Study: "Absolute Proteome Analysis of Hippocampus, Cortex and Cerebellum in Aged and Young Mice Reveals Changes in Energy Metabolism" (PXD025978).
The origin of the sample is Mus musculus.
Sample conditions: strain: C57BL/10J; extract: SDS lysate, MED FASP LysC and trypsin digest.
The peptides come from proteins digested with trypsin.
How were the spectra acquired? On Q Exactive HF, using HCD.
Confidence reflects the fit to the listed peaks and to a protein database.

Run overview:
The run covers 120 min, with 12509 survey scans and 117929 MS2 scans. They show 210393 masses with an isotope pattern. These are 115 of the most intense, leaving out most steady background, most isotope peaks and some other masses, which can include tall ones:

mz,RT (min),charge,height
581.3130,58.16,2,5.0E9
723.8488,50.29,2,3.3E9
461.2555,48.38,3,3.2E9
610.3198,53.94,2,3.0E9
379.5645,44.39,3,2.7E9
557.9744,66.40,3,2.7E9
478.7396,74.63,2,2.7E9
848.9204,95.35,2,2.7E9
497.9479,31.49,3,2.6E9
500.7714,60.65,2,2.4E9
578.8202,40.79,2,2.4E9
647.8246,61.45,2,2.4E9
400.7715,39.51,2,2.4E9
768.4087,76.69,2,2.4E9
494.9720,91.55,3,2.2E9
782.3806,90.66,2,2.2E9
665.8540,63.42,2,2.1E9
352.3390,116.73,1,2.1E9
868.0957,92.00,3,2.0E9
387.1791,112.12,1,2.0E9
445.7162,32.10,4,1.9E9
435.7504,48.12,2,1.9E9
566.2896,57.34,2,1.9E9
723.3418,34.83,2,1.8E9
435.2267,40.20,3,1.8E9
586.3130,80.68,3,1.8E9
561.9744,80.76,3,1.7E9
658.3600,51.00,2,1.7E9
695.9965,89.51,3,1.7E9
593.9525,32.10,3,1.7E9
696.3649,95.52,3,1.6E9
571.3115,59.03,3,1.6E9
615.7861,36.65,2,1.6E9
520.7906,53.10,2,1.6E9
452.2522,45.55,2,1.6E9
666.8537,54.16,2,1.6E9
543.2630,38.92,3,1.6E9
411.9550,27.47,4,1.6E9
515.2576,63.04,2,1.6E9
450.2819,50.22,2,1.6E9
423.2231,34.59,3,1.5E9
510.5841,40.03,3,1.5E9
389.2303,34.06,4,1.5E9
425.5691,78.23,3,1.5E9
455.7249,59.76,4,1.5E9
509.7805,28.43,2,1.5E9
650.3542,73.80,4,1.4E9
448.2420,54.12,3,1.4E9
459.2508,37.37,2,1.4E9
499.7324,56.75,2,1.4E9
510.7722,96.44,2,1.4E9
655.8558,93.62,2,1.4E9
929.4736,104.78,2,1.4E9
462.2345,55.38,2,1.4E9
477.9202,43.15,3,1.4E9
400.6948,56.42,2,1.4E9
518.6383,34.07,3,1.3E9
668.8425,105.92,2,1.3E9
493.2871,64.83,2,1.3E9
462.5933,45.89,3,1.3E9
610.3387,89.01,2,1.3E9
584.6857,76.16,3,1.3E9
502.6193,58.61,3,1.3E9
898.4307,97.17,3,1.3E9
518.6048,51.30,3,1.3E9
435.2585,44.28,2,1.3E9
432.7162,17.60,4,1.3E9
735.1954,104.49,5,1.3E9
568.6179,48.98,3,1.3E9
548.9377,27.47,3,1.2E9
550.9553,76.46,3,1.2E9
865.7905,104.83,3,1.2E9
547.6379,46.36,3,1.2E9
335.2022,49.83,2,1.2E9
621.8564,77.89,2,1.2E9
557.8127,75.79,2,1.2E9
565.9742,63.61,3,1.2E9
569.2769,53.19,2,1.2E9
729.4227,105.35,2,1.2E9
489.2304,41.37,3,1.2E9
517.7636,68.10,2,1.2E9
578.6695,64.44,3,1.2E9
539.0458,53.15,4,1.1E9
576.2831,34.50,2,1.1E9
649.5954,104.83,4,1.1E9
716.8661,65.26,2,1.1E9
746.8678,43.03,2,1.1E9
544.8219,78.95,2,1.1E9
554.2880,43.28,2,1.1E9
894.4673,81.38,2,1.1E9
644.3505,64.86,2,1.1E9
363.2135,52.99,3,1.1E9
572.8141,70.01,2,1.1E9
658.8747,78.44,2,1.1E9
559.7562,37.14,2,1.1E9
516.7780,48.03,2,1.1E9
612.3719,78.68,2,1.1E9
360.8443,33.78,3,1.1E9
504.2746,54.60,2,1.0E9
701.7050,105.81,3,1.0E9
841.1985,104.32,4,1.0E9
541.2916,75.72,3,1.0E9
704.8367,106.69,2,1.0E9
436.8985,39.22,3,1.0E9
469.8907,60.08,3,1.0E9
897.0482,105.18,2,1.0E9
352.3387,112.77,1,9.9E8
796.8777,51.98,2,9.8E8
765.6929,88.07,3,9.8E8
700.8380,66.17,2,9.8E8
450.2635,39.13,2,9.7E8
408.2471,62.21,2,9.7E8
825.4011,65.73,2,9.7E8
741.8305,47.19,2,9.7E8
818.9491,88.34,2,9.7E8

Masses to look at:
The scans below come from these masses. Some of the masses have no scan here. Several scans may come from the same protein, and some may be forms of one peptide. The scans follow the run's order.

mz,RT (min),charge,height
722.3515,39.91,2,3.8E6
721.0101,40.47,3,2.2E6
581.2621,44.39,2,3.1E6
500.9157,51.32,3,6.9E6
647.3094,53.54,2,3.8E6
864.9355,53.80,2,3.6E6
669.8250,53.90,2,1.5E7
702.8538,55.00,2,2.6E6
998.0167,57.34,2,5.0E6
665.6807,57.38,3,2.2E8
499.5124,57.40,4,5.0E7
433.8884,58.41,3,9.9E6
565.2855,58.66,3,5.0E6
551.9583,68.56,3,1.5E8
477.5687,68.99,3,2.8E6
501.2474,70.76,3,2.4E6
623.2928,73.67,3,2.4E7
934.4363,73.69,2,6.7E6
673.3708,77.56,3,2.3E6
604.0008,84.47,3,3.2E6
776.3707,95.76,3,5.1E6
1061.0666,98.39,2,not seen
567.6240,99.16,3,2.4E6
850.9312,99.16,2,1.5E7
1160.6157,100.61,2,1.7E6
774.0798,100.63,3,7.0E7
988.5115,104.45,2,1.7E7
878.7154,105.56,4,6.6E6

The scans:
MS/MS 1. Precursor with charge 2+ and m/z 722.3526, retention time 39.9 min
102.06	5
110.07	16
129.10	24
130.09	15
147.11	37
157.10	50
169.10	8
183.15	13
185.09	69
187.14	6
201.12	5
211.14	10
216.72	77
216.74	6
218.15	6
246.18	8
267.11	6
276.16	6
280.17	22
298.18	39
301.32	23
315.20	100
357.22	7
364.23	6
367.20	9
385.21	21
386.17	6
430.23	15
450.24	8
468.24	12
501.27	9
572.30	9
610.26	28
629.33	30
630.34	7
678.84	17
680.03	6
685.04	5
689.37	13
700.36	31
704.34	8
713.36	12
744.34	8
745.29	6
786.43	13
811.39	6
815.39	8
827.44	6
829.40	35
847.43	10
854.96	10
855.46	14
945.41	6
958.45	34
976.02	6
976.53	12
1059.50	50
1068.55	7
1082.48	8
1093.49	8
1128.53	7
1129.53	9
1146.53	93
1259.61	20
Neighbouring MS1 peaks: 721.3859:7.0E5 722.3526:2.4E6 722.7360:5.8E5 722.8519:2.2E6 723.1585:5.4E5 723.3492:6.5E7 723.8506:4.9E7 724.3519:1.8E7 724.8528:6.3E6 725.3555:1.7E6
Ion assignments:
mz,ion
102.06,imm. E
129.10,y1-H2O
130.09,y1-NH3
147.11,y1
157.10,a2
169.10,internal PA
183.15,internal PL-CO
185.09,b2
201.12,y2-NH3
211.14,internal PL
218.15,y2
280.17,b3-H2O
298.18,b3
315.20,y3
367.20,b4-H2O
385.21,b4
430.23,y4
468.24,b5-H2O
501.27,y5
572.30,y6
629.33,y7
678.84,y14^2
700.36,y8
744.34,b7
811.39,y9-H2O
815.39,b8
829.40,y9
958.45,y10
1059.50,y11
1128.53,y12-H2O
1129.53,y12-H2O+i
1146.53,y12
1259.61,y13
Peptide: SPLSTEEAGAADPAK
Chance of being right: 99%
Protein: Signal peptide peptidase-like 2B (Sppl2b, Q3TD49)

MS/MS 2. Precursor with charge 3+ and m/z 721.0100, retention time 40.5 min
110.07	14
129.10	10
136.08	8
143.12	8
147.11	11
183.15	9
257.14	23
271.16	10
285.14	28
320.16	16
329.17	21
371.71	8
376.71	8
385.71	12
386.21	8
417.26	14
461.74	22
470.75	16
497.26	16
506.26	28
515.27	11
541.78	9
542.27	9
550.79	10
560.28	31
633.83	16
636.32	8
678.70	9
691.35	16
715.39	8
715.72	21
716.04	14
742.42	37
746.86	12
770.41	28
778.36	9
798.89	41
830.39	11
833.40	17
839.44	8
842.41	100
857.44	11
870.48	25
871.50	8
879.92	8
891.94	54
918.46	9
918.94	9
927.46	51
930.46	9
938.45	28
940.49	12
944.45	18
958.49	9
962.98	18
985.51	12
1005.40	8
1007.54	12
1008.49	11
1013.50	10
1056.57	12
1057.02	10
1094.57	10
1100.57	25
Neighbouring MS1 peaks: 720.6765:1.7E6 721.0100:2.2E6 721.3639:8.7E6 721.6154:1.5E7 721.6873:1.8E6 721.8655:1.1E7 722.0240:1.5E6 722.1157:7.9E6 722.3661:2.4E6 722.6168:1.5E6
Ion assignments: no ion series assigned
Peptide: no reliable match

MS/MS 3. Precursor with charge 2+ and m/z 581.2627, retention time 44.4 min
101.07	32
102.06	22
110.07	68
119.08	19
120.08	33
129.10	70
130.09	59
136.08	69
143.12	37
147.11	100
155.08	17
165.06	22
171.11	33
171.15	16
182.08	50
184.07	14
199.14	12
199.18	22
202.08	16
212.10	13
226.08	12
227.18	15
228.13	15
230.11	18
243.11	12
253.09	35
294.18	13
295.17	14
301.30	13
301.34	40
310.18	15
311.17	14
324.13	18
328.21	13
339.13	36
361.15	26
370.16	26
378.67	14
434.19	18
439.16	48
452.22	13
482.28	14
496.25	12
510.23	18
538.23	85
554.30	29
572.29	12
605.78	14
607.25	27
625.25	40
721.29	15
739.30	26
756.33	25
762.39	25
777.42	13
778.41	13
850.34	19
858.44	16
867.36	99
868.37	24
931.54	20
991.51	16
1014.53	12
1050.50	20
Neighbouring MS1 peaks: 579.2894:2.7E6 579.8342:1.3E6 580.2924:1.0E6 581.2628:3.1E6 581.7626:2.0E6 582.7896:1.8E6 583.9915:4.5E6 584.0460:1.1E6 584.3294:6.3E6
Ion assignments:
mz,ion
101.07,imm. Q
110.07,imm. H
136.08,imm. Y
182.08,y1
253.09,b2
295.17,y2
324.13,b3
361.15,b7-H2O^2
370.16,b7^2
434.19,b8^2
439.16,b4
510.23,a5
538.23,b5
607.25,b6-H2O
625.25,b6
721.29,b7-H2O
739.30,b7
850.34,b8-NH3
867.36,b8
Peptide: DHADVSNQLY
Chance of being right: 99%
Protein: V-type proton ATPase subunit B, brain isoform (Atp6v1b2, P62814)

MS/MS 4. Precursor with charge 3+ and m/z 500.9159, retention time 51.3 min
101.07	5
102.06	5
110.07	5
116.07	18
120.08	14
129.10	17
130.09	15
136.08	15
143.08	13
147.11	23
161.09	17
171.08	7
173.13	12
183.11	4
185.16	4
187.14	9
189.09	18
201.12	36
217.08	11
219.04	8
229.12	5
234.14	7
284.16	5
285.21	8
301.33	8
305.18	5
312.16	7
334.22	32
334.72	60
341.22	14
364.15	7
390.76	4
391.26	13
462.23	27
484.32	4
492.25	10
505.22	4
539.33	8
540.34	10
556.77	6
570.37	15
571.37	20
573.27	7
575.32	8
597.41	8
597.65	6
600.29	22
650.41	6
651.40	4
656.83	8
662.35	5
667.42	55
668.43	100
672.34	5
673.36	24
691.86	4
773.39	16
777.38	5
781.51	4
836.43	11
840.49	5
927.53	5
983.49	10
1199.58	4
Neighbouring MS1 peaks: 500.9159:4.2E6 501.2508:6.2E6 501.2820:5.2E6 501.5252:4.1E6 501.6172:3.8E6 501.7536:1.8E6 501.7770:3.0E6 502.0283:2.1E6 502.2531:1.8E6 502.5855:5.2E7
Ion assignments:
mz,ion
102.06,imm. E
120.08,imm. F
129.10,y1-H2O
130.09,y1-NH3
136.08,imm. Y
147.11,y1
161.09,a2
171.08,b2-H2O
189.09,b2
201.12,y2-NH3
284.16,b3-H2O
305.18,y3
364.15,internal SEF
492.25,y8^2
556.77,y9^2
600.29,y10^2
656.83,y11^2
673.36,y6
836.43,y7
983.49,y8
1199.58,y10
Peptide: STLSEFYPRDSAK
Chance of being right: 99%
Protein: V-type proton ATPase subunit B, brain isoform (Atp6v1b2, P62814)

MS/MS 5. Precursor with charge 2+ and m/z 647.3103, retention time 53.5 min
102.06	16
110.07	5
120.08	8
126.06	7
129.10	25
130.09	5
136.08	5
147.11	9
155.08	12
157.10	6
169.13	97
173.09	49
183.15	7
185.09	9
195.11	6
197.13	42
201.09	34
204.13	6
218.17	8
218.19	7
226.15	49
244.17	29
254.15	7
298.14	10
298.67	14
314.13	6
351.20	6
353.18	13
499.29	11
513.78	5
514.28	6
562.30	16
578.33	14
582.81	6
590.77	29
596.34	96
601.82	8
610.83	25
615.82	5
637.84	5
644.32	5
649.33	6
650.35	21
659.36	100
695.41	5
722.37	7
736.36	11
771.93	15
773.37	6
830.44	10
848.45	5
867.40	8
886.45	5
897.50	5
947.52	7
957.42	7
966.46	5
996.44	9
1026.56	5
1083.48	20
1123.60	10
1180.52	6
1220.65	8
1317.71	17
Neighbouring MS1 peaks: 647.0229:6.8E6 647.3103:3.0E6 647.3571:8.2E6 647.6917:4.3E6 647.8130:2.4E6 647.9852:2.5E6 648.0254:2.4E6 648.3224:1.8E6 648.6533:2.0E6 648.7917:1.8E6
Ion assignments:
mz,ion
102.06,imm. E
120.08,imm. F
129.10,y1-H2O
130.09,y1-NH3
147.11,y1
183.15,a2
204.13,y2
351.20,y3
562.30,y5
590.77,y11^2
649.33,y6
736.36,y7
867.40,y8
996.44,y9
1083.48,y10
1180.52,y11
Peptide: IPSEMSSPNFGK
Chance of being right: 90%
Protein: Sodium-dependent neutral amino acid transporter B(0)AT2 (Slc6a15, Q8BG16)
Further peaks fit a co-eluting peptide: AEPVPKPPPETTVPPGTPK (3+, m/z 647.02): b2 201.09, y2 244.17, b3 298.14, y5 499.29, y6 596.34, y7 695.41, y9 897.50, y11 1123.60, y12 1220.65, y13 1317.71

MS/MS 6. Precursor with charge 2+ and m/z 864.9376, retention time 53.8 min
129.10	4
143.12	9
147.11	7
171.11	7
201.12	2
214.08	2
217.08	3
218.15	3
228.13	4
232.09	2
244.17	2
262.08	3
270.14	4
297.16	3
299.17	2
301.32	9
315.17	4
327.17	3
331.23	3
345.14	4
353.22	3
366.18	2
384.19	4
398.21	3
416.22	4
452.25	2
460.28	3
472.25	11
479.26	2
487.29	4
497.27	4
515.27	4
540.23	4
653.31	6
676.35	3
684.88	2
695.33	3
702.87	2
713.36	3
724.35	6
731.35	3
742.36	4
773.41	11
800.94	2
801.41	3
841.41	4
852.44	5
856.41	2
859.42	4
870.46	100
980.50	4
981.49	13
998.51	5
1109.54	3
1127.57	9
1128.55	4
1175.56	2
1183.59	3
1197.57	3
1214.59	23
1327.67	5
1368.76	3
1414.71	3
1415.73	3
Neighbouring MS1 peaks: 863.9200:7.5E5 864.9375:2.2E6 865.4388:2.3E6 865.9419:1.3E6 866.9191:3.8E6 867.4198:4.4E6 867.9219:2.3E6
Ion assignments:
mz,ion
129.10,y1-H2O
143.12,a2
147.11,y1
171.11,b2
201.12,y2-NH3
214.08,internal GSS-H2O
217.08,internal SE
218.15,y2
228.13,b3
232.09,internal GSS
297.16,b4-H2O
315.17,b4
331.23,y3
345.14,internal SEQ
384.19,b5-H2O
460.28,y4
487.29,a6
497.27,b6-H2O
515.27,b6
540.23,internal PPSEE
653.31,internal PPSEEL
676.35,y6
713.36,b8-H2O
731.35,b8
742.36,y14-H2O^2
773.41,y7
841.41,b9-H2O
852.44,y8-H2O
856.41,precursor-NH3^2
859.42,b9
870.46,y8
980.50,y9-H2O
981.49,y9-NH3
998.51,y9
1109.54,y10-H2O
1127.57,y10
1197.57,y11-NH3
1214.59,y11
1327.67,y12
1414.71,y13
1415.73,y13+i
Peptide: AVGSSLSEQPPSEELAK
Chance of being right: 99%
Protein: Signal peptide peptidase-like 2B (Sppl2b, Q3TD49)

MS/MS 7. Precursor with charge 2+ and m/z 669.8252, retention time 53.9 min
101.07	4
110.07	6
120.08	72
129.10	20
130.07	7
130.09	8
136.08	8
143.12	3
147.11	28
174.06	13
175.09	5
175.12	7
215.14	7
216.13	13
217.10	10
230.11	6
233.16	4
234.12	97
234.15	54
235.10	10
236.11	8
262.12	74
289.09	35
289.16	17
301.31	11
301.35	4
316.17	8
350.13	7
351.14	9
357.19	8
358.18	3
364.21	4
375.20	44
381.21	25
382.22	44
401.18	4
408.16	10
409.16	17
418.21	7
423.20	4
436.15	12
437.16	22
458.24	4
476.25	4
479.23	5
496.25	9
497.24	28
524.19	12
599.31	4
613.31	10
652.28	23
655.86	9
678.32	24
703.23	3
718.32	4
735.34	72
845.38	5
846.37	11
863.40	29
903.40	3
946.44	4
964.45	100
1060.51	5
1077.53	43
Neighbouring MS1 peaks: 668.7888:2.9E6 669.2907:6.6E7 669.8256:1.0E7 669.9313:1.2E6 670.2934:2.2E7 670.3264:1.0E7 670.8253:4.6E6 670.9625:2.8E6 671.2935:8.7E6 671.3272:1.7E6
Ion assignments:
mz,ion
101.07,imm. Q
120.08,imm. F
136.08,imm. Y
175.12,y1
215.14,internal IT
230.11,internal TQ
234.12,a2
262.12,b2
289.16,y2
357.19,b3-H2O
358.18,b3-NH3
375.20,b3
418.21,y3
423.20,y7-H2O^2
458.24,b4-H2O
476.25,b4
678.32,y5
718.32,y6-NH3
735.34,y6
845.38,y7-H2O
846.37,y7-NH3
863.40,y7
946.44,y8-H2O
964.45,y8
1060.51,y9-NH3
1077.53,y9
Peptide: NFITQGPYENR
Chance of being right: 99%
Protein: V-type proton ATPase subunit B, brain isoform (Atp6v1b2, P62814) (or a close relative)

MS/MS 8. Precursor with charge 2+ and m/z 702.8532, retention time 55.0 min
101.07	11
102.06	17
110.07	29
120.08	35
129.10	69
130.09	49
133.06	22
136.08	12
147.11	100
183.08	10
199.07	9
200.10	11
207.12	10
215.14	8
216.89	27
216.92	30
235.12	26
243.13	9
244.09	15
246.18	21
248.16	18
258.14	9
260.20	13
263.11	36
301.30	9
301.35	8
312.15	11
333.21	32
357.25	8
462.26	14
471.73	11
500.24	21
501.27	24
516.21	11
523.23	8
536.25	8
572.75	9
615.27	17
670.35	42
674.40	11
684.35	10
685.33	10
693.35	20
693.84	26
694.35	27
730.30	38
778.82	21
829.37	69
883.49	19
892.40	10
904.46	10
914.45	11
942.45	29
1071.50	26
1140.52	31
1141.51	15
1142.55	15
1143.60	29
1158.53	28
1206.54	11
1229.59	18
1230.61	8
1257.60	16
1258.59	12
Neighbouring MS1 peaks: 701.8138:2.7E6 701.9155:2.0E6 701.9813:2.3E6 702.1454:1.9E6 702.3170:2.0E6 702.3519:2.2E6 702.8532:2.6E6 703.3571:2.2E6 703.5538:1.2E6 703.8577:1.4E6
Ion assignments:
mz,ion
102.06,imm. E
129.10,y1-H2O
130.09,y1-NH3
147.11,y1
215.14,internal IE-CO
243.13,internal IE
246.18,y2
333.21,y3
462.26,y4
471.73,b8^2
500.24,b4
536.25,b9^2
615.27,b5
674.40,y6
693.35,precursor-H2O^2
693.84,precursor-NH3^2
694.35,precursor-NH3^2+i
730.30,b6
829.37,b7
904.46,y8
942.45,b8
1071.50,b9
1140.52,b10-H2O
1141.51,b10-NH3
1158.53,b10
1229.59,y11-H2O
1257.60,b11
Peptide: RDLDDDVIESVK with an M+1 precursor
Chance of being right: 99%
Protein: Sodium-dependent neutral amino acid transporter B(0)AT2 (Slc6a15, Q8BG16)

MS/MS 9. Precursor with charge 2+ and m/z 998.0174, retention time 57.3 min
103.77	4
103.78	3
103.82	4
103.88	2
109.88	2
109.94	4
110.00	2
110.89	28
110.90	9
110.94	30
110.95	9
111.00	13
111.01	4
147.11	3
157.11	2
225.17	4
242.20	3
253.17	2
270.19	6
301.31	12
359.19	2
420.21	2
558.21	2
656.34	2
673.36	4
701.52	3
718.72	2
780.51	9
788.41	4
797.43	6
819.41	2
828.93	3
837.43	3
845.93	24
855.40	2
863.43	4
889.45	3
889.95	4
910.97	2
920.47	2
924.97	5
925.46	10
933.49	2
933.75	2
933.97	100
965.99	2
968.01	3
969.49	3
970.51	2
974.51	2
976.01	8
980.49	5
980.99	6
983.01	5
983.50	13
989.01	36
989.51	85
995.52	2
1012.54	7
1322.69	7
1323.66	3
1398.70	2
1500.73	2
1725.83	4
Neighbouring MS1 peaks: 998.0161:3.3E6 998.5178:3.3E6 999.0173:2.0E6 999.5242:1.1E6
Relative to scan 4, this peptide measures about 494.29 Da heavier. Shared peaks include scan 4's y1, y6 and y8.
Ion assignments:
mz,ion
147.11,y1
242.20,a2
253.17,b2-NH3
270.19,b2
420.21,y4
656.34,y6-NH3
673.36,y6
788.41,b13^2
819.41,y7-NH3
837.43,b14-NH3^2
845.93,b14^2
863.43,y15^2
889.45,b15^2
889.95,b15^2+i
910.97,y16-H2O^2
924.97,b16^2
925.46,b16^2+i
983.50,y8
989.01,precursor-H2O^2
989.51,precursor-NH3^2
995.52,b9-NH3
1012.54,b9
1322.69,b11
1500.73,y13
1725.83,y15
Peptide: RIPQSTLSEFYPRDSAK
Chance of being right: 99%
Protein: V-type proton ATPase subunit B, brain isoform (Atp6v1b2, P62814)

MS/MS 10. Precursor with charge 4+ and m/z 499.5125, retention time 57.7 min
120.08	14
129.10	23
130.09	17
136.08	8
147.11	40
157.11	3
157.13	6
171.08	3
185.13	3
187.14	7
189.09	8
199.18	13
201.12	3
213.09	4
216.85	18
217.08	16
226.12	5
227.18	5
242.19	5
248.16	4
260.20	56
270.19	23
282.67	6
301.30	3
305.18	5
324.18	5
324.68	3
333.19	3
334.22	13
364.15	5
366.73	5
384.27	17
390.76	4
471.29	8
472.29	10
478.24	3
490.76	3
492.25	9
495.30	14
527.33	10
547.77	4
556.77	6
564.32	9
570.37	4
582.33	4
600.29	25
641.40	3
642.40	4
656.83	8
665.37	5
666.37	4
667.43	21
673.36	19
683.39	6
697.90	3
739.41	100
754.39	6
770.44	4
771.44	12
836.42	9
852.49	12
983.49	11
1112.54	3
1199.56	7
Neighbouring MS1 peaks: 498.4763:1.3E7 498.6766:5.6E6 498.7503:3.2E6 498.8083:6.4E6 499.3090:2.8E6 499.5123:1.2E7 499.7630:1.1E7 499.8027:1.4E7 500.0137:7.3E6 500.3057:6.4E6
The same neutral mass as scan 9, in a different charge state and at about the same time. The peaks in common include that scan's b2, y1, y6 and y8.
Ion assignments:
mz,ion
120.08,imm. F
129.10,y1-H2O
130.09,y1-NH3
136.08,imm. Y
147.11,y1
201.12,y2-NH3
242.19,a2
248.16,b4^2
270.19,b2
282.67,b5-H2O^2
305.18,y3
333.19,b6-H2O^2
364.15,internal SEF
492.25,y8^2
495.30,b4
547.77,y9-H2O^2
556.77,y9^2
564.32,b5-H2O
582.33,b5
600.29,y10^2
656.83,y11^2
665.37,b6-H2O
673.36,y6
683.39,b6
836.42,y7
983.49,y8
1112.54,y9
1199.56,y10
Peptide: RIPQSTLSEFYPRDSAK
Chance of being right: 99%
Protein: V-type proton ATPase subunit B, brain isoform (Atp6v1b2, P62814)

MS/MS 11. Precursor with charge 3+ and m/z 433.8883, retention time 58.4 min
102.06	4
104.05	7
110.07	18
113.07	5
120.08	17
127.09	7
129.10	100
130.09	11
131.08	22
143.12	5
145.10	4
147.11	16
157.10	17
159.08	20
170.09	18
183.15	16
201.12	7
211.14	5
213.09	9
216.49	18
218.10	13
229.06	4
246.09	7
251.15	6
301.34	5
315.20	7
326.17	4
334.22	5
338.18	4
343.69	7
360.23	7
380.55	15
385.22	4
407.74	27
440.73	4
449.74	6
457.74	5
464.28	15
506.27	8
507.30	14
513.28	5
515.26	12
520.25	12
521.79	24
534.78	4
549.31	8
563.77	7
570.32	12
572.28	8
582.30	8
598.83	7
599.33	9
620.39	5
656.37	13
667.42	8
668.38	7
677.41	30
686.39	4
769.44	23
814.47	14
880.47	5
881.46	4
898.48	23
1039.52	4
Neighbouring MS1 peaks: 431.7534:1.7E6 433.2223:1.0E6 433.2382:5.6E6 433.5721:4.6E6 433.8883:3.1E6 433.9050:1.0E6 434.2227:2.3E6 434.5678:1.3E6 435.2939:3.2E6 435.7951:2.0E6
Ion assignments:
mz,ion
102.06,imm. E
104.05,imm. M
120.08,imm. F
129.10,a2
130.09,y1-NH3
147.11,y1
157.10,b2
385.22,y6^2
440.73,y7-H2O^2
449.74,y7^2
515.26,y8^2
563.77,y9-NH3^2
572.28,y9^2
668.38,y5
769.44,y6
880.47,y7-H2O
898.48,y7
Peptide: GVNMETARFFK
Chance of being right: 99%
Protein: V-type proton ATPase subunit B, brain isoform (Atp6v1b2, P62814) (or a close relative)

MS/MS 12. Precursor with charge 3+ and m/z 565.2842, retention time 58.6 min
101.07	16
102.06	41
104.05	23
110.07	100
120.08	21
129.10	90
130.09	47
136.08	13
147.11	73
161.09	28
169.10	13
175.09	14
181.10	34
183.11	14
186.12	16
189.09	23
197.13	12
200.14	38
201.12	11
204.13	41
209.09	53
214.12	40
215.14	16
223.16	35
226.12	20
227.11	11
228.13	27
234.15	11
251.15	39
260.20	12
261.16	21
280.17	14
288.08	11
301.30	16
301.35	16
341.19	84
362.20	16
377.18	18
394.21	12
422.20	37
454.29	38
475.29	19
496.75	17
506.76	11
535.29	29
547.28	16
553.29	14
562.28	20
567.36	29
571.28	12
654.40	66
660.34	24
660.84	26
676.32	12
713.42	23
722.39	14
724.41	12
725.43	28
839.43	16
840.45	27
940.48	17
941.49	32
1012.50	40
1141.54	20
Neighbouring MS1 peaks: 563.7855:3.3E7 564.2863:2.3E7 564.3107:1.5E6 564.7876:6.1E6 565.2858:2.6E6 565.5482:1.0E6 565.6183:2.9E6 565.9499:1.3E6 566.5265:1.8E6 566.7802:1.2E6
Ion assignments:
mz,ion
102.06,a1
110.07,imm. H
129.10,y1-H2O
130.09,y1-NH3
147.11,y1
183.11,internal SL-H2O
186.12,y2-H2O
197.13,internal PV
200.14,internal NL-CO
201.12,internal SL
204.13,y2
209.09,b2-H2O
214.12,internal VN
223.16,internal IH-CO
228.13,internal NL
251.15,internal IH
288.08,internal GDD
341.19,y3
422.20,b4-H2O
454.29,y4
506.76,y10^2
535.29,b5-H2O
553.29,b5
562.28,y11-H2O^2
567.36,y5
571.28,y11^2
654.40,y6
676.32,y13-NH3^2
725.43,y7
840.45,y8
1012.50,y10
1141.54,y11
Peptide: EPVNLEGDDASLIHGK
Chance of being right: 99%
Protein: Sodium-dependent neutral amino acid transporter B(0)AT2 (Slc6a15, Q8BG16)

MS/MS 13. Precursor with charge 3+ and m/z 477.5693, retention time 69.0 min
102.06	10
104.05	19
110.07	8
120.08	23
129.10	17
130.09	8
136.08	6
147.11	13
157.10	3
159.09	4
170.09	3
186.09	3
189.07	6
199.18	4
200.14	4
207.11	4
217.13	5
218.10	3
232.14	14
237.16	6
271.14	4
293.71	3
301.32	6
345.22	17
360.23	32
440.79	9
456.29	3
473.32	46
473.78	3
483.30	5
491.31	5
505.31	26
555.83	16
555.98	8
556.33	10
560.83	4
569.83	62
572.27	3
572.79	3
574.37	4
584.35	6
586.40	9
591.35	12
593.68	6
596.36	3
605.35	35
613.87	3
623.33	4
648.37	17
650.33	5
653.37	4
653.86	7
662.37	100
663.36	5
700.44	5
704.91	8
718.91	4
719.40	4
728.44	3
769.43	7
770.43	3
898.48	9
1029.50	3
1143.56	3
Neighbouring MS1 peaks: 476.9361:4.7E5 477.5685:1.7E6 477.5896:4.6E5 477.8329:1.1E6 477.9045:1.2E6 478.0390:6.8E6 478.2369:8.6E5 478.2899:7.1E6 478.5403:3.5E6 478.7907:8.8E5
Relative to scan 11, this peptide measures about 131.04 Da heavier. The peaks in common include that scan's y1, y6 and y7.
Ion assignments:
mz,ion
102.06,imm. E
104.05,imm. M
120.08,imm. F
129.10,y1-H2O
130.09,y1-NH3
147.11,y1
189.07,b2
650.33,y11^2
769.43,y6
898.48,y7
1143.56,y9
Peptide: MGVNMETARFFK
Chance of being right: 90%
Protein: V-type proton ATPase subunit B, brain isoform (Atp6v1b2, P62814) (or a close relative)

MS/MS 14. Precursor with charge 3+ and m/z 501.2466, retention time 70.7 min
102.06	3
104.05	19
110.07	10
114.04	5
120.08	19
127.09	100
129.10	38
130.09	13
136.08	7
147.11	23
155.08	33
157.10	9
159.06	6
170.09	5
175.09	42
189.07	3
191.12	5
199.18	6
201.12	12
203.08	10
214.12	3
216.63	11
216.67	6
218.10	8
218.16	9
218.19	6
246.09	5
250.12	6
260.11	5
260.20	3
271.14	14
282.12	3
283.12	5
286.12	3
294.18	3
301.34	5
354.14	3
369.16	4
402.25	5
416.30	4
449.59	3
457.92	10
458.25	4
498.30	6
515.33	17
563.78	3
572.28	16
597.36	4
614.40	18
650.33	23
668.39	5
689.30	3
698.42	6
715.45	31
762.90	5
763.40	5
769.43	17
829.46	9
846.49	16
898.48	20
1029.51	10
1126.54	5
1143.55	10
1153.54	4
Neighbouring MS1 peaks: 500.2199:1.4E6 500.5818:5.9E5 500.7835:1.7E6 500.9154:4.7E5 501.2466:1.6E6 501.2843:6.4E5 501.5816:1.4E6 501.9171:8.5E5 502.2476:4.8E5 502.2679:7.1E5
Compared with scan 13, this peptide measures about 71.03 Da heavier. Recurring here: that scan's y1, y6, y7, y9 and y11^2. Moved by the same mass: scan 13's b2 to 260.11 (b3 here).
Ion assignments:
mz,ion
102.06,imm. E
104.05,imm. M
120.08,imm. F
129.10,y1-H2O
130.09,y1-NH3
147.11,y1
175.09,a2
203.08,b2
260.11,b3
271.14,internal GVN
294.18,y2
563.78,y9-NH3^2
572.28,y9^2
650.33,y11^2
668.39,y5
769.43,y6
898.48,y7
1029.51,y8
1126.54,y9-NH3
1143.55,y9
Peptide: AMGVNMETARFFK
Chance of being right: 99%
Protein: V-type proton ATPase subunit B, brain isoform (Atp6v1b2, P62814) (or a close relative)

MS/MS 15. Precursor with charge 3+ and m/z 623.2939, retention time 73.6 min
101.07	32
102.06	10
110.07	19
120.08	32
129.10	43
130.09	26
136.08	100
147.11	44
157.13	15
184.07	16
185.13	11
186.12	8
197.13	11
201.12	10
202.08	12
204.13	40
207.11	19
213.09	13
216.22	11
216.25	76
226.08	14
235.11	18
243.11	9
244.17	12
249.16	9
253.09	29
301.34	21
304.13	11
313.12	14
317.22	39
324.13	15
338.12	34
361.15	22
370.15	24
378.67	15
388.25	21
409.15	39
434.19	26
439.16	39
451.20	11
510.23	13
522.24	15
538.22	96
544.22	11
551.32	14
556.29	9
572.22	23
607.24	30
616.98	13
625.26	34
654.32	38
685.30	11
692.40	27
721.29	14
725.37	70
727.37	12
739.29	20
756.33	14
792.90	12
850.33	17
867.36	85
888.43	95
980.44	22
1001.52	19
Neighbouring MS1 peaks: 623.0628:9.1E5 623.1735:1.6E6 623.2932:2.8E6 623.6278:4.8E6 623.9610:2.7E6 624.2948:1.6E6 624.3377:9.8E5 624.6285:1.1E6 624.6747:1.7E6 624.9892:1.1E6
Relative to scan 3, this peptide measures about 706.35 Da heavier. Recurring here: scan 3's b3, b4, b5, b6, b7, b7^2, b8 and b8^2. Shifted by that mass: that scan's y1 to 888.43 (y8 here), y2 to 1001.52 (y9 here).
Ion assignments:
mz,ion
101.07,imm. Q
110.07,imm. H
129.10,y1-H2O
130.09,y1-NH3
136.08,imm. Y
147.11,y1
157.13,internal AI-CO
184.07,internal SN-H2O
185.13,internal AI
186.12,y2-H2O
202.08,internal SN
204.13,y2
207.11,internal YA-CO
235.11,internal YA
243.11,internal NQ
253.09,b2
304.13,b6-H2O^2
317.22,y3
324.13,b3
338.12,internal YAC
361.15,b7-H2O^2
370.15,b7^2
388.25,y4
409.15,internal ACYA
434.19,b8^2
439.16,b4
451.20,internal LYAC
510.23,a5
538.22,b5
551.32,y5
607.24,b6-H2O
625.26,b6
654.32,y6
721.29,b7-H2O
725.37,y7
739.29,b7
850.33,b8-NH3
867.36,b8
888.43,y8
980.44,b9
1001.52,y9
Peptide: DHADVSNQLYACYAIGK
Chance of being right: 99%
Protein: V-type proton ATPase subunit B, brain isoform (Atp6v1b2, P62814)

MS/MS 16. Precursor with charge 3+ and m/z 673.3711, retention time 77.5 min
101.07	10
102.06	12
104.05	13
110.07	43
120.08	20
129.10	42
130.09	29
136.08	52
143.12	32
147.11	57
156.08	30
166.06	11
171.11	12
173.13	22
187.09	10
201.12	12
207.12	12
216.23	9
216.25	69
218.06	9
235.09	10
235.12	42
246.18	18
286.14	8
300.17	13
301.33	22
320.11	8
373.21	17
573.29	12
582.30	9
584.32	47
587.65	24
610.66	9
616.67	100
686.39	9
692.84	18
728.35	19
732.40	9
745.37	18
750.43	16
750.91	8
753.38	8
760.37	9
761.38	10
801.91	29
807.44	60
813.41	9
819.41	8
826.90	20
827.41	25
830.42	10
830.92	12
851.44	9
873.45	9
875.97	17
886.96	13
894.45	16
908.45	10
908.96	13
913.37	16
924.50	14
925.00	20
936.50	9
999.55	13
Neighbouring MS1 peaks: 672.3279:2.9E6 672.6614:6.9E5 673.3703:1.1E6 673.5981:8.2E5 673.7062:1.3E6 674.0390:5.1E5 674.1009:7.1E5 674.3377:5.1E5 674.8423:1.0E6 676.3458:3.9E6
Ion assignments:
mz,ion
101.07,imm. Q
102.06,imm. E
110.07,imm. H
129.10,y1-H2O
130.09,y1-NH3
143.12,a2
147.11,y1
171.11,b2
246.18,y2
584.32,y16^3
616.67,y17^3
750.43,y14^2
801.91,b15^2
807.44,y15^2
830.42,b16^2
830.92,b16^2+i
875.97,y16^2
886.96,b17^2
924.50,y17^2
925.00,y17^2+i
936.50,b18^2
Peptide: GLPHNEIAAQICRQAGLVK
Chance of being right: 99%
Protein: V-type proton ATPase subunit B, brain isoform (Atp6v1b2, P62814) (or a close relative)

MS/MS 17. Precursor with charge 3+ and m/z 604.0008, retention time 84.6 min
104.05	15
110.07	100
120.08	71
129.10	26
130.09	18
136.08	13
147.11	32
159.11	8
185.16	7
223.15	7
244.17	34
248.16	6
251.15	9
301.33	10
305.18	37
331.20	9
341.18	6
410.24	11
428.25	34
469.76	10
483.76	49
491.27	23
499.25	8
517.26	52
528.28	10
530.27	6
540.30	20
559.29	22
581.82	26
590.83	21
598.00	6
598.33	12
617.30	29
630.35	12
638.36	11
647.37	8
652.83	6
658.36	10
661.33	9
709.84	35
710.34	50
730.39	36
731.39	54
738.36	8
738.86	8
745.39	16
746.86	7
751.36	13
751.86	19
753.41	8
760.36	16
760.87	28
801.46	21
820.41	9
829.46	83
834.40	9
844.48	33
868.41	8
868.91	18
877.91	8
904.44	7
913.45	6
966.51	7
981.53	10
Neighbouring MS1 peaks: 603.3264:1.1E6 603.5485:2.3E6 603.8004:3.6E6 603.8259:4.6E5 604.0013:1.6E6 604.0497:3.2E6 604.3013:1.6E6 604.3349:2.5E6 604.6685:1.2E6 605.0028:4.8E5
Ion assignments:
mz,ion
110.07,imm. H
129.10,y1-H2O
130.09,y1-NH3
136.08,imm. Y
147.11,y1
223.15,internal HL-CO
248.16,y2
251.15,internal HL
305.18,y3
483.76,b8^2
491.27,y9^2
499.25,y5-H2O
517.26,y5
540.30,b9^2
581.82,b10-H2O^2
590.83,b10^2
598.00,precursor-H2O^3
598.33,precursor-H2O^3+i
617.30,b5
630.35,y6
638.36,b11-H2O^2
647.37,b11^2
730.39,b6
731.39,y7
753.41,b13^2
801.46,a7
829.46,b7
844.48,y8
966.51,b8
981.53,y9
Peptide: PRYAEIVHLTLPDGTK
Chance of being right: 99%
Protein: V-type proton ATPase subunit B, brain isoform (Atp6v1b2, P62814)

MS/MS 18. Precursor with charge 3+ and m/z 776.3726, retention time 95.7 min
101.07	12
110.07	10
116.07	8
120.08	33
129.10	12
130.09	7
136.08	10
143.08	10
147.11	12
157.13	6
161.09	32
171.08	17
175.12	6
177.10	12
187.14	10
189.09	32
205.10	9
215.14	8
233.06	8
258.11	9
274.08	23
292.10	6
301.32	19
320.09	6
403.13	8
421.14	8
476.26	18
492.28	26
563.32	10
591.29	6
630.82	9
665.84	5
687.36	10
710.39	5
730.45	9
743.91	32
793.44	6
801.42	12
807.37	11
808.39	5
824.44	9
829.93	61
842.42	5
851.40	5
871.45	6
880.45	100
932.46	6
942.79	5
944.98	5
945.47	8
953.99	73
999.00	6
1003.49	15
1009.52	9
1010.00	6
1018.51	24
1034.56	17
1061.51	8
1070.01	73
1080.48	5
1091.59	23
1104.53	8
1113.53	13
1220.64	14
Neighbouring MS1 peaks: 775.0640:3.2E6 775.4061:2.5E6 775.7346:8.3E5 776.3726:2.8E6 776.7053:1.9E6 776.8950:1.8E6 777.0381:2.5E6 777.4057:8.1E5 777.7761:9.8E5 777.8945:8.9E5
Ion assignments:
mz,ion
120.08,imm. F
161.09,a2
171.08,b2-H2O
175.12,y1
189.09,b2
233.06,internal CE
274.08,b3-H2O
292.10,b3
320.09,internal SCE
403.13,b4-H2O
421.14,b4
476.26,y4
591.29,y5
630.82,y11^2
687.36,y12^2
743.91,y13^2
801.42,y14^2
807.37,y7
829.93,y15^2
871.45,y16-H2O^2
880.45,y16^2
944.98,y17-H2O^2
945.47,y17-NH3^2
953.99,y17^2
1003.49,y9
1010.00,y18-NH3^2
1018.51,y18^2
1061.51,y19-NH3^2
1070.01,y19^2
1104.53,y10
1113.53,y20^2
Peptide: TSCEFTGDILRTPVSEDMLGR
Chance of being right: 99%
Protein: V-type proton ATPase subunit B, brain isoform (Atp6v1b2, P62814)

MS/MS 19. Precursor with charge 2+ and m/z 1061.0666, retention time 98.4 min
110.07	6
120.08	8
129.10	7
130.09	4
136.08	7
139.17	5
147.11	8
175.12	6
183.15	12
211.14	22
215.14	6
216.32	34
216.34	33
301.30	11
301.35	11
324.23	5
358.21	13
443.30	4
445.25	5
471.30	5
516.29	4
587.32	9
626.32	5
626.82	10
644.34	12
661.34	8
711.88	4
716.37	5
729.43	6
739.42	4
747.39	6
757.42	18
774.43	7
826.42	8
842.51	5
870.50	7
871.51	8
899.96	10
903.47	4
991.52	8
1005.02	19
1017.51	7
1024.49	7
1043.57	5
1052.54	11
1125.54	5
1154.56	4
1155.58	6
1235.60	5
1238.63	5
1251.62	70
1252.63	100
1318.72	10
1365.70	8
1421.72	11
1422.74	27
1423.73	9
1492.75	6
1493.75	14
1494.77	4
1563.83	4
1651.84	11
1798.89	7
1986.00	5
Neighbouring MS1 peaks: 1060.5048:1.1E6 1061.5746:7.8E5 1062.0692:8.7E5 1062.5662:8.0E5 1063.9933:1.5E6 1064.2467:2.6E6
Ion assignments:
mz,ion
110.07,imm. H
120.08,imm. F
175.12,y1
183.15,a2
211.14,b2
324.23,b3
358.21,internal PIF
443.30,a4
471.30,b4
626.32,y11^2
661.34,y6
729.43,a8
739.42,b8-H2O
757.42,b8
774.43,y7
842.51,a9
870.50,b9
903.47,y8
1017.51,y9
1052.54,precursor-NH3^2
1154.56,y10
1251.62,y11
1252.63,y11+i
1421.72,y13
1492.75,y14
1563.83,y15
Peptide: IPIFSAAGLPHNEIAAQICR
Chance of being right: 99%
Protein: V-type proton ATPase subunit B, brain isoform (Atp6v1b2, P62814) (or a close relative)

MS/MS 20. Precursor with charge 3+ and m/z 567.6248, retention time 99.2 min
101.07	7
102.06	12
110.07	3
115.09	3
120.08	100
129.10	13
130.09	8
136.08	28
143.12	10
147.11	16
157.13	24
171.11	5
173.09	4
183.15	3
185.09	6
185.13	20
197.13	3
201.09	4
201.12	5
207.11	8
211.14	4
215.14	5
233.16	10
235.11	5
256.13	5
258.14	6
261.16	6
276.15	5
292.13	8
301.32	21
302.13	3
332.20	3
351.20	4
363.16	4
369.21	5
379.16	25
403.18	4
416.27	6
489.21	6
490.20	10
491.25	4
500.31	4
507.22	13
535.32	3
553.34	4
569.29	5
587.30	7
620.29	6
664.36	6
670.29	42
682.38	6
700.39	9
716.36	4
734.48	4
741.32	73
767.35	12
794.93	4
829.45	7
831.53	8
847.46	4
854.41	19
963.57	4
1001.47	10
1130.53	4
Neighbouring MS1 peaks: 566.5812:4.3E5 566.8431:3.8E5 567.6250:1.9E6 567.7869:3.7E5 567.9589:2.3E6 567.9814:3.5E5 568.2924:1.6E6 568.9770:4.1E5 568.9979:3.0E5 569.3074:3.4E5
Ion assignments:
mz,ion
101.07,imm. Q
102.06,imm. E
120.08,imm. F
129.10,y1-H2O
130.09,y1-NH3
136.08,imm. Y
147.11,y1
157.13,a2
173.09,internal TA
185.13,b2
197.13,internal LT-H2O
201.09,internal AE
207.11,internal AY-CO
215.14,internal LT
233.16,internal FL-CO
235.11,internal AY
258.14,y2-H2O
261.16,internal FL
276.15,y2
292.13,internal YQ
302.13,internal TAE
332.20,internal FLA
363.16,internal AYQ
379.16,y3
403.18,internal TTAE
489.21,y4-H2O
490.20,y4-NH3
500.31,b5
507.22,y4
553.34,b6-H2O
670.29,y5
682.38,b7-H2O
700.39,b7
741.32,y6
829.45,b8-H2O
847.46,b8
854.41,y7
1001.47,y8
Peptide: LALTTAEFLAYQCEK
Chance of being right: 99%
Protein: V-type proton ATPase subunit B, brain isoform (Atp6v1b2, P62814) (or a close relative)

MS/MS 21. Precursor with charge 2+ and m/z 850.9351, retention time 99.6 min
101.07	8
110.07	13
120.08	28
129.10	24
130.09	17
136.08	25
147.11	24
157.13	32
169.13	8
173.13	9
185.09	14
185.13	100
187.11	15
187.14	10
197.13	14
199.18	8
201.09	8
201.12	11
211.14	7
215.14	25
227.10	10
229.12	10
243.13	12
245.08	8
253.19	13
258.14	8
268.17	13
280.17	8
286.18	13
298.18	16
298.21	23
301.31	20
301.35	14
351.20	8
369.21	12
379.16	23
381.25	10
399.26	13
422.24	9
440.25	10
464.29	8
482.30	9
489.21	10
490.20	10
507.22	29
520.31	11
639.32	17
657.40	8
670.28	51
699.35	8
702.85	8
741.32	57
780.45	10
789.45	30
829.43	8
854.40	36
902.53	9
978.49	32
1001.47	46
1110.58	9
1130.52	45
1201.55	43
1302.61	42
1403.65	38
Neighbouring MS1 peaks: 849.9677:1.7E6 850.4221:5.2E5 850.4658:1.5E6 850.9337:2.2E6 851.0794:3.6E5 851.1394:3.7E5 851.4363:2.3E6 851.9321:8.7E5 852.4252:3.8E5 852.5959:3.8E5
Same neutral mass as scan 20, at another charge and at about the same time. Recurring here: that scan's b2, y1, y3, y4, y5, y6, y7 and y8.
Ion assignments:
mz,ion
101.07,imm. Q
120.08,imm. F
129.10,y1-H2O
130.09,y1-NH3
136.08,imm. Y
147.11,y1
157.13,a2
185.13,b2
187.14,internal LT-CO
197.13,internal LT-H2O
201.09,internal AE
215.14,internal LT
258.14,y2-H2O
268.17,internal ALT-H2O
286.18,internal ALT
298.21,b3
379.16,y3
381.25,b4-H2O
399.26,b4
482.30,b5-H2O
489.21,y4-H2O
490.20,y4-NH3
507.22,y4
670.28,y5
741.32,y6
854.40,y7
1001.47,y8
1130.52,y9
1201.55,y10
1302.61,y11
1403.65,y12
Peptide: LALTTAEFLAYQCEK
Chance of being right: 99%
Protein: V-type proton ATPase subunit B, brain isoform (Atp6v1b2, P62814) (or a close relative)

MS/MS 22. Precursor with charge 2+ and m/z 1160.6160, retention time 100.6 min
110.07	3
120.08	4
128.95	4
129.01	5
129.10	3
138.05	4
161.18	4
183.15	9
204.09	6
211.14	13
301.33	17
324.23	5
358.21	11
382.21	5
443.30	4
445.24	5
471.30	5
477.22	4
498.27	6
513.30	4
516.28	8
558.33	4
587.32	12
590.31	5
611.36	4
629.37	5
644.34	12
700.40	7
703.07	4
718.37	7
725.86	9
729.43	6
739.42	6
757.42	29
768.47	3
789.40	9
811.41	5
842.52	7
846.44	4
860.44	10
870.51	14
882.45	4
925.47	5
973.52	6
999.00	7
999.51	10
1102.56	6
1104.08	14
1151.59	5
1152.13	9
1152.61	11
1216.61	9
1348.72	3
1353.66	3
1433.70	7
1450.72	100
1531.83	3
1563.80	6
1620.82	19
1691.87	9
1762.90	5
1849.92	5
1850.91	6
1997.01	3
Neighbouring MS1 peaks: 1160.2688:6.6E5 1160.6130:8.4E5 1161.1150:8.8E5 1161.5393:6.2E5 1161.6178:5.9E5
Relative to scan 19, this peptide measures about 199.10 Da heavier. Recurring here: that scan's b2, b3, b4, b8 and b9. Moved by the same mass: that scan's y6 to 860.44 (y8 here), y7 to 973.52 (y9 here), y8 to 1102.56 (y10 here), y9 to 1216.61 (y11 here), y10 to 1353.66 (y12 here).
Ion assignments:
mz,ion
110.07,imm. H
120.08,imm. F
183.15,a2
211.14,b2
324.23,b3
358.21,internal PIF
443.30,a4
445.24,internal PIFS
471.30,b4
477.22,y4
516.28,internal PIFSA
558.33,b5
587.32,internal PIFSAA
590.31,y5
611.36,b6-H2O
629.37,b6
700.40,b7
718.37,y6
725.86,y13^2
729.43,a8
739.42,b8-H2O
757.42,b8
789.40,y7
842.52,a9
846.44,y16^2
860.44,y8
870.51,b9
925.47,y18^2
973.52,y9
999.00,y19^2
999.51,y19^2+i
1102.56,y10
1104.08,y21^2
1216.61,y11
1353.66,y12
1433.70,y13-NH3
1450.72,y13
1531.83,b15
1563.80,y14
1620.82,y15
1691.87,y16
1762.90,y17
1849.92,y18
1850.91,y18+i
1997.01,y19
Peptide: IPIFSAAGLPHNEIAAQICRQA
Chance of being right: 99%
Protein: V-type proton ATPase subunit B, brain isoform (Atp6v1b2, P62814) (or a close relative)

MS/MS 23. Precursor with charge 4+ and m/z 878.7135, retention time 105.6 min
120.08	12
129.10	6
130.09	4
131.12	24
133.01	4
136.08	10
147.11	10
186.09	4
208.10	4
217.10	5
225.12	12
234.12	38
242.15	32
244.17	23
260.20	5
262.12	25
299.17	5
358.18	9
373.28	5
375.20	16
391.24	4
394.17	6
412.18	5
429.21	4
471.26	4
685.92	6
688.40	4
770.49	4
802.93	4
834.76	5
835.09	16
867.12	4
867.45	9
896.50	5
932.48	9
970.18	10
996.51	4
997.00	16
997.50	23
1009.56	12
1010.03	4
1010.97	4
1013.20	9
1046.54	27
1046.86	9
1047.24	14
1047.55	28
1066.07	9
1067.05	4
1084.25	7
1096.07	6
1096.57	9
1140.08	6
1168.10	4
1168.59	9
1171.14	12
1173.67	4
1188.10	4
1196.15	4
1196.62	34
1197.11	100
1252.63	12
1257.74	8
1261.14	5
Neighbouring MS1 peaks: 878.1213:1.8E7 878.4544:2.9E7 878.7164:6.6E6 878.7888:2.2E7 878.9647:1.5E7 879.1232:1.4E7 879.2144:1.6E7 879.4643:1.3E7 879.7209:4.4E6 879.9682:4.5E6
Ion assignments:
mz,ion
120.08,imm. F
129.10,y1-H2O
130.09,y1-NH3
136.08,imm. Y
147.11,y1
234.12,a2
244.17,y2
262.12,b2
358.18,b3-NH3
375.20,b3
391.24,y3
471.26,internal NRTV
685.92,y11^2
970.18,y24^3
1046.54,y26^3
1084.25,y27^3
1257.74,y10
Peptide: NFITQGPYENRTVYETLDIGWQLLRIFPK
Chance of being right: 90%
Protein: V-type proton ATPase subunit B, brain isoform (Atp6v1b2, P62814)

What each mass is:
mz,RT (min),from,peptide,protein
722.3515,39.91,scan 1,SPLSTEEAGAADPAK,Sppl2b
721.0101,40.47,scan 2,unknown,-
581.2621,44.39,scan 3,DHADVSNQLY,Atp6v1b2
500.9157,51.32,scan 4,STLSEFYPRDSAK,Atp6v1b2
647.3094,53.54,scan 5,IPSEMSSPNFGK,Slc6a15
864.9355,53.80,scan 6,AVGSSLSEQPPSEELAK,Sppl2b
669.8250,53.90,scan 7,NFITQGPYENR,Atp6v1b2 (or a close relative)
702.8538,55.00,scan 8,RDLDDDVIESVK with an M+1 precursor,Slc6a15
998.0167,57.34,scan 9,RIPQSTLSEFYPRDSAK,Atp6v1b2
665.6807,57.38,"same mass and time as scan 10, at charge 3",RIPQSTLSEFYPRDSAK,Atp6v1b2
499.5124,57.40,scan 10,RIPQSTLSEFYPRDSAK,Atp6v1b2
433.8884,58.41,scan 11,GVNMETARFFK,Atp6v1b2 (or a close relative)
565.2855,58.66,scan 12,EPVNLEGDDASLIHGK,Slc6a15
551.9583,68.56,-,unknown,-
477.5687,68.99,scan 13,MGVNMETARFFK,Atp6v1b2 (or a close relative)
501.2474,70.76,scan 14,AMGVNMETARFFK,Atp6v1b2 (or a close relative)
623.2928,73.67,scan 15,DHADVSNQLYACYAIGK,Atp6v1b2
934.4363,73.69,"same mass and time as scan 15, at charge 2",DHADVSNQLYACYAIGK,Atp6v1b2
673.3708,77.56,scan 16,GLPHNEIAAQICRQAGLVK,Atp6v1b2 (or a close relative)
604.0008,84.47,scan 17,PRYAEIVHLTLPDGTK,Atp6v1b2
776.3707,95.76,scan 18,TSCEFTGDILRTPVSEDMLGR,Atp6v1b2
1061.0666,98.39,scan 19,IPIFSAAGLPHNEIAAQICR,Atp6v1b2 (or a close relative)
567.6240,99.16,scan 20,LALTTAEFLAYQCEK,Atp6v1b2 (or a close relative)
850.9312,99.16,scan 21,LALTTAEFLAYQCEK,Atp6v1b2 (or a close relative)
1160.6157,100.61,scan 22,IPIFSAAGLPHNEIAAQICRQA,Atp6v1b2 (or a close relative)
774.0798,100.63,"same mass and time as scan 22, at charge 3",IPIFSAAGLPHNEIAAQICRQA,Atp6v1b2 (or a close relative)
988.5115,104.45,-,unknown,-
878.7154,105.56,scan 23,NFITQGPYENRTVYETLDIGWQLLRIFPK,Atp6v1b2

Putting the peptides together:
- Scans 1 and 6: 2 peptides of Signal peptide peptidase-like 2B (Sppl2b, Q3TD49). These scans cover residues 517-548 of its 578 residues.
- Scans 3, 4, 7, 9, 10, 11, 13, 14, 15, 16, 17, 18, 19, 20, 21, 22 and 23: 15 peptides of V-type proton ATPase subunit B, brain isoform (Atp6v1b2, P62814). These scans cover residues 66-81, 110-130, 189-214, 233-245, 277-291, 414-430, 461-489 and 494-510 of its 511 residues. 8 of the peptides could also come from a close relative.
- Scans 5, 8 and 12: 3 peptides of Sodium-dependent neutral amino acid transporter B(0)AT2 (Slc6a15, Q8BG16). These scans cover residues 10-21 and 665-692 of its 729 residues.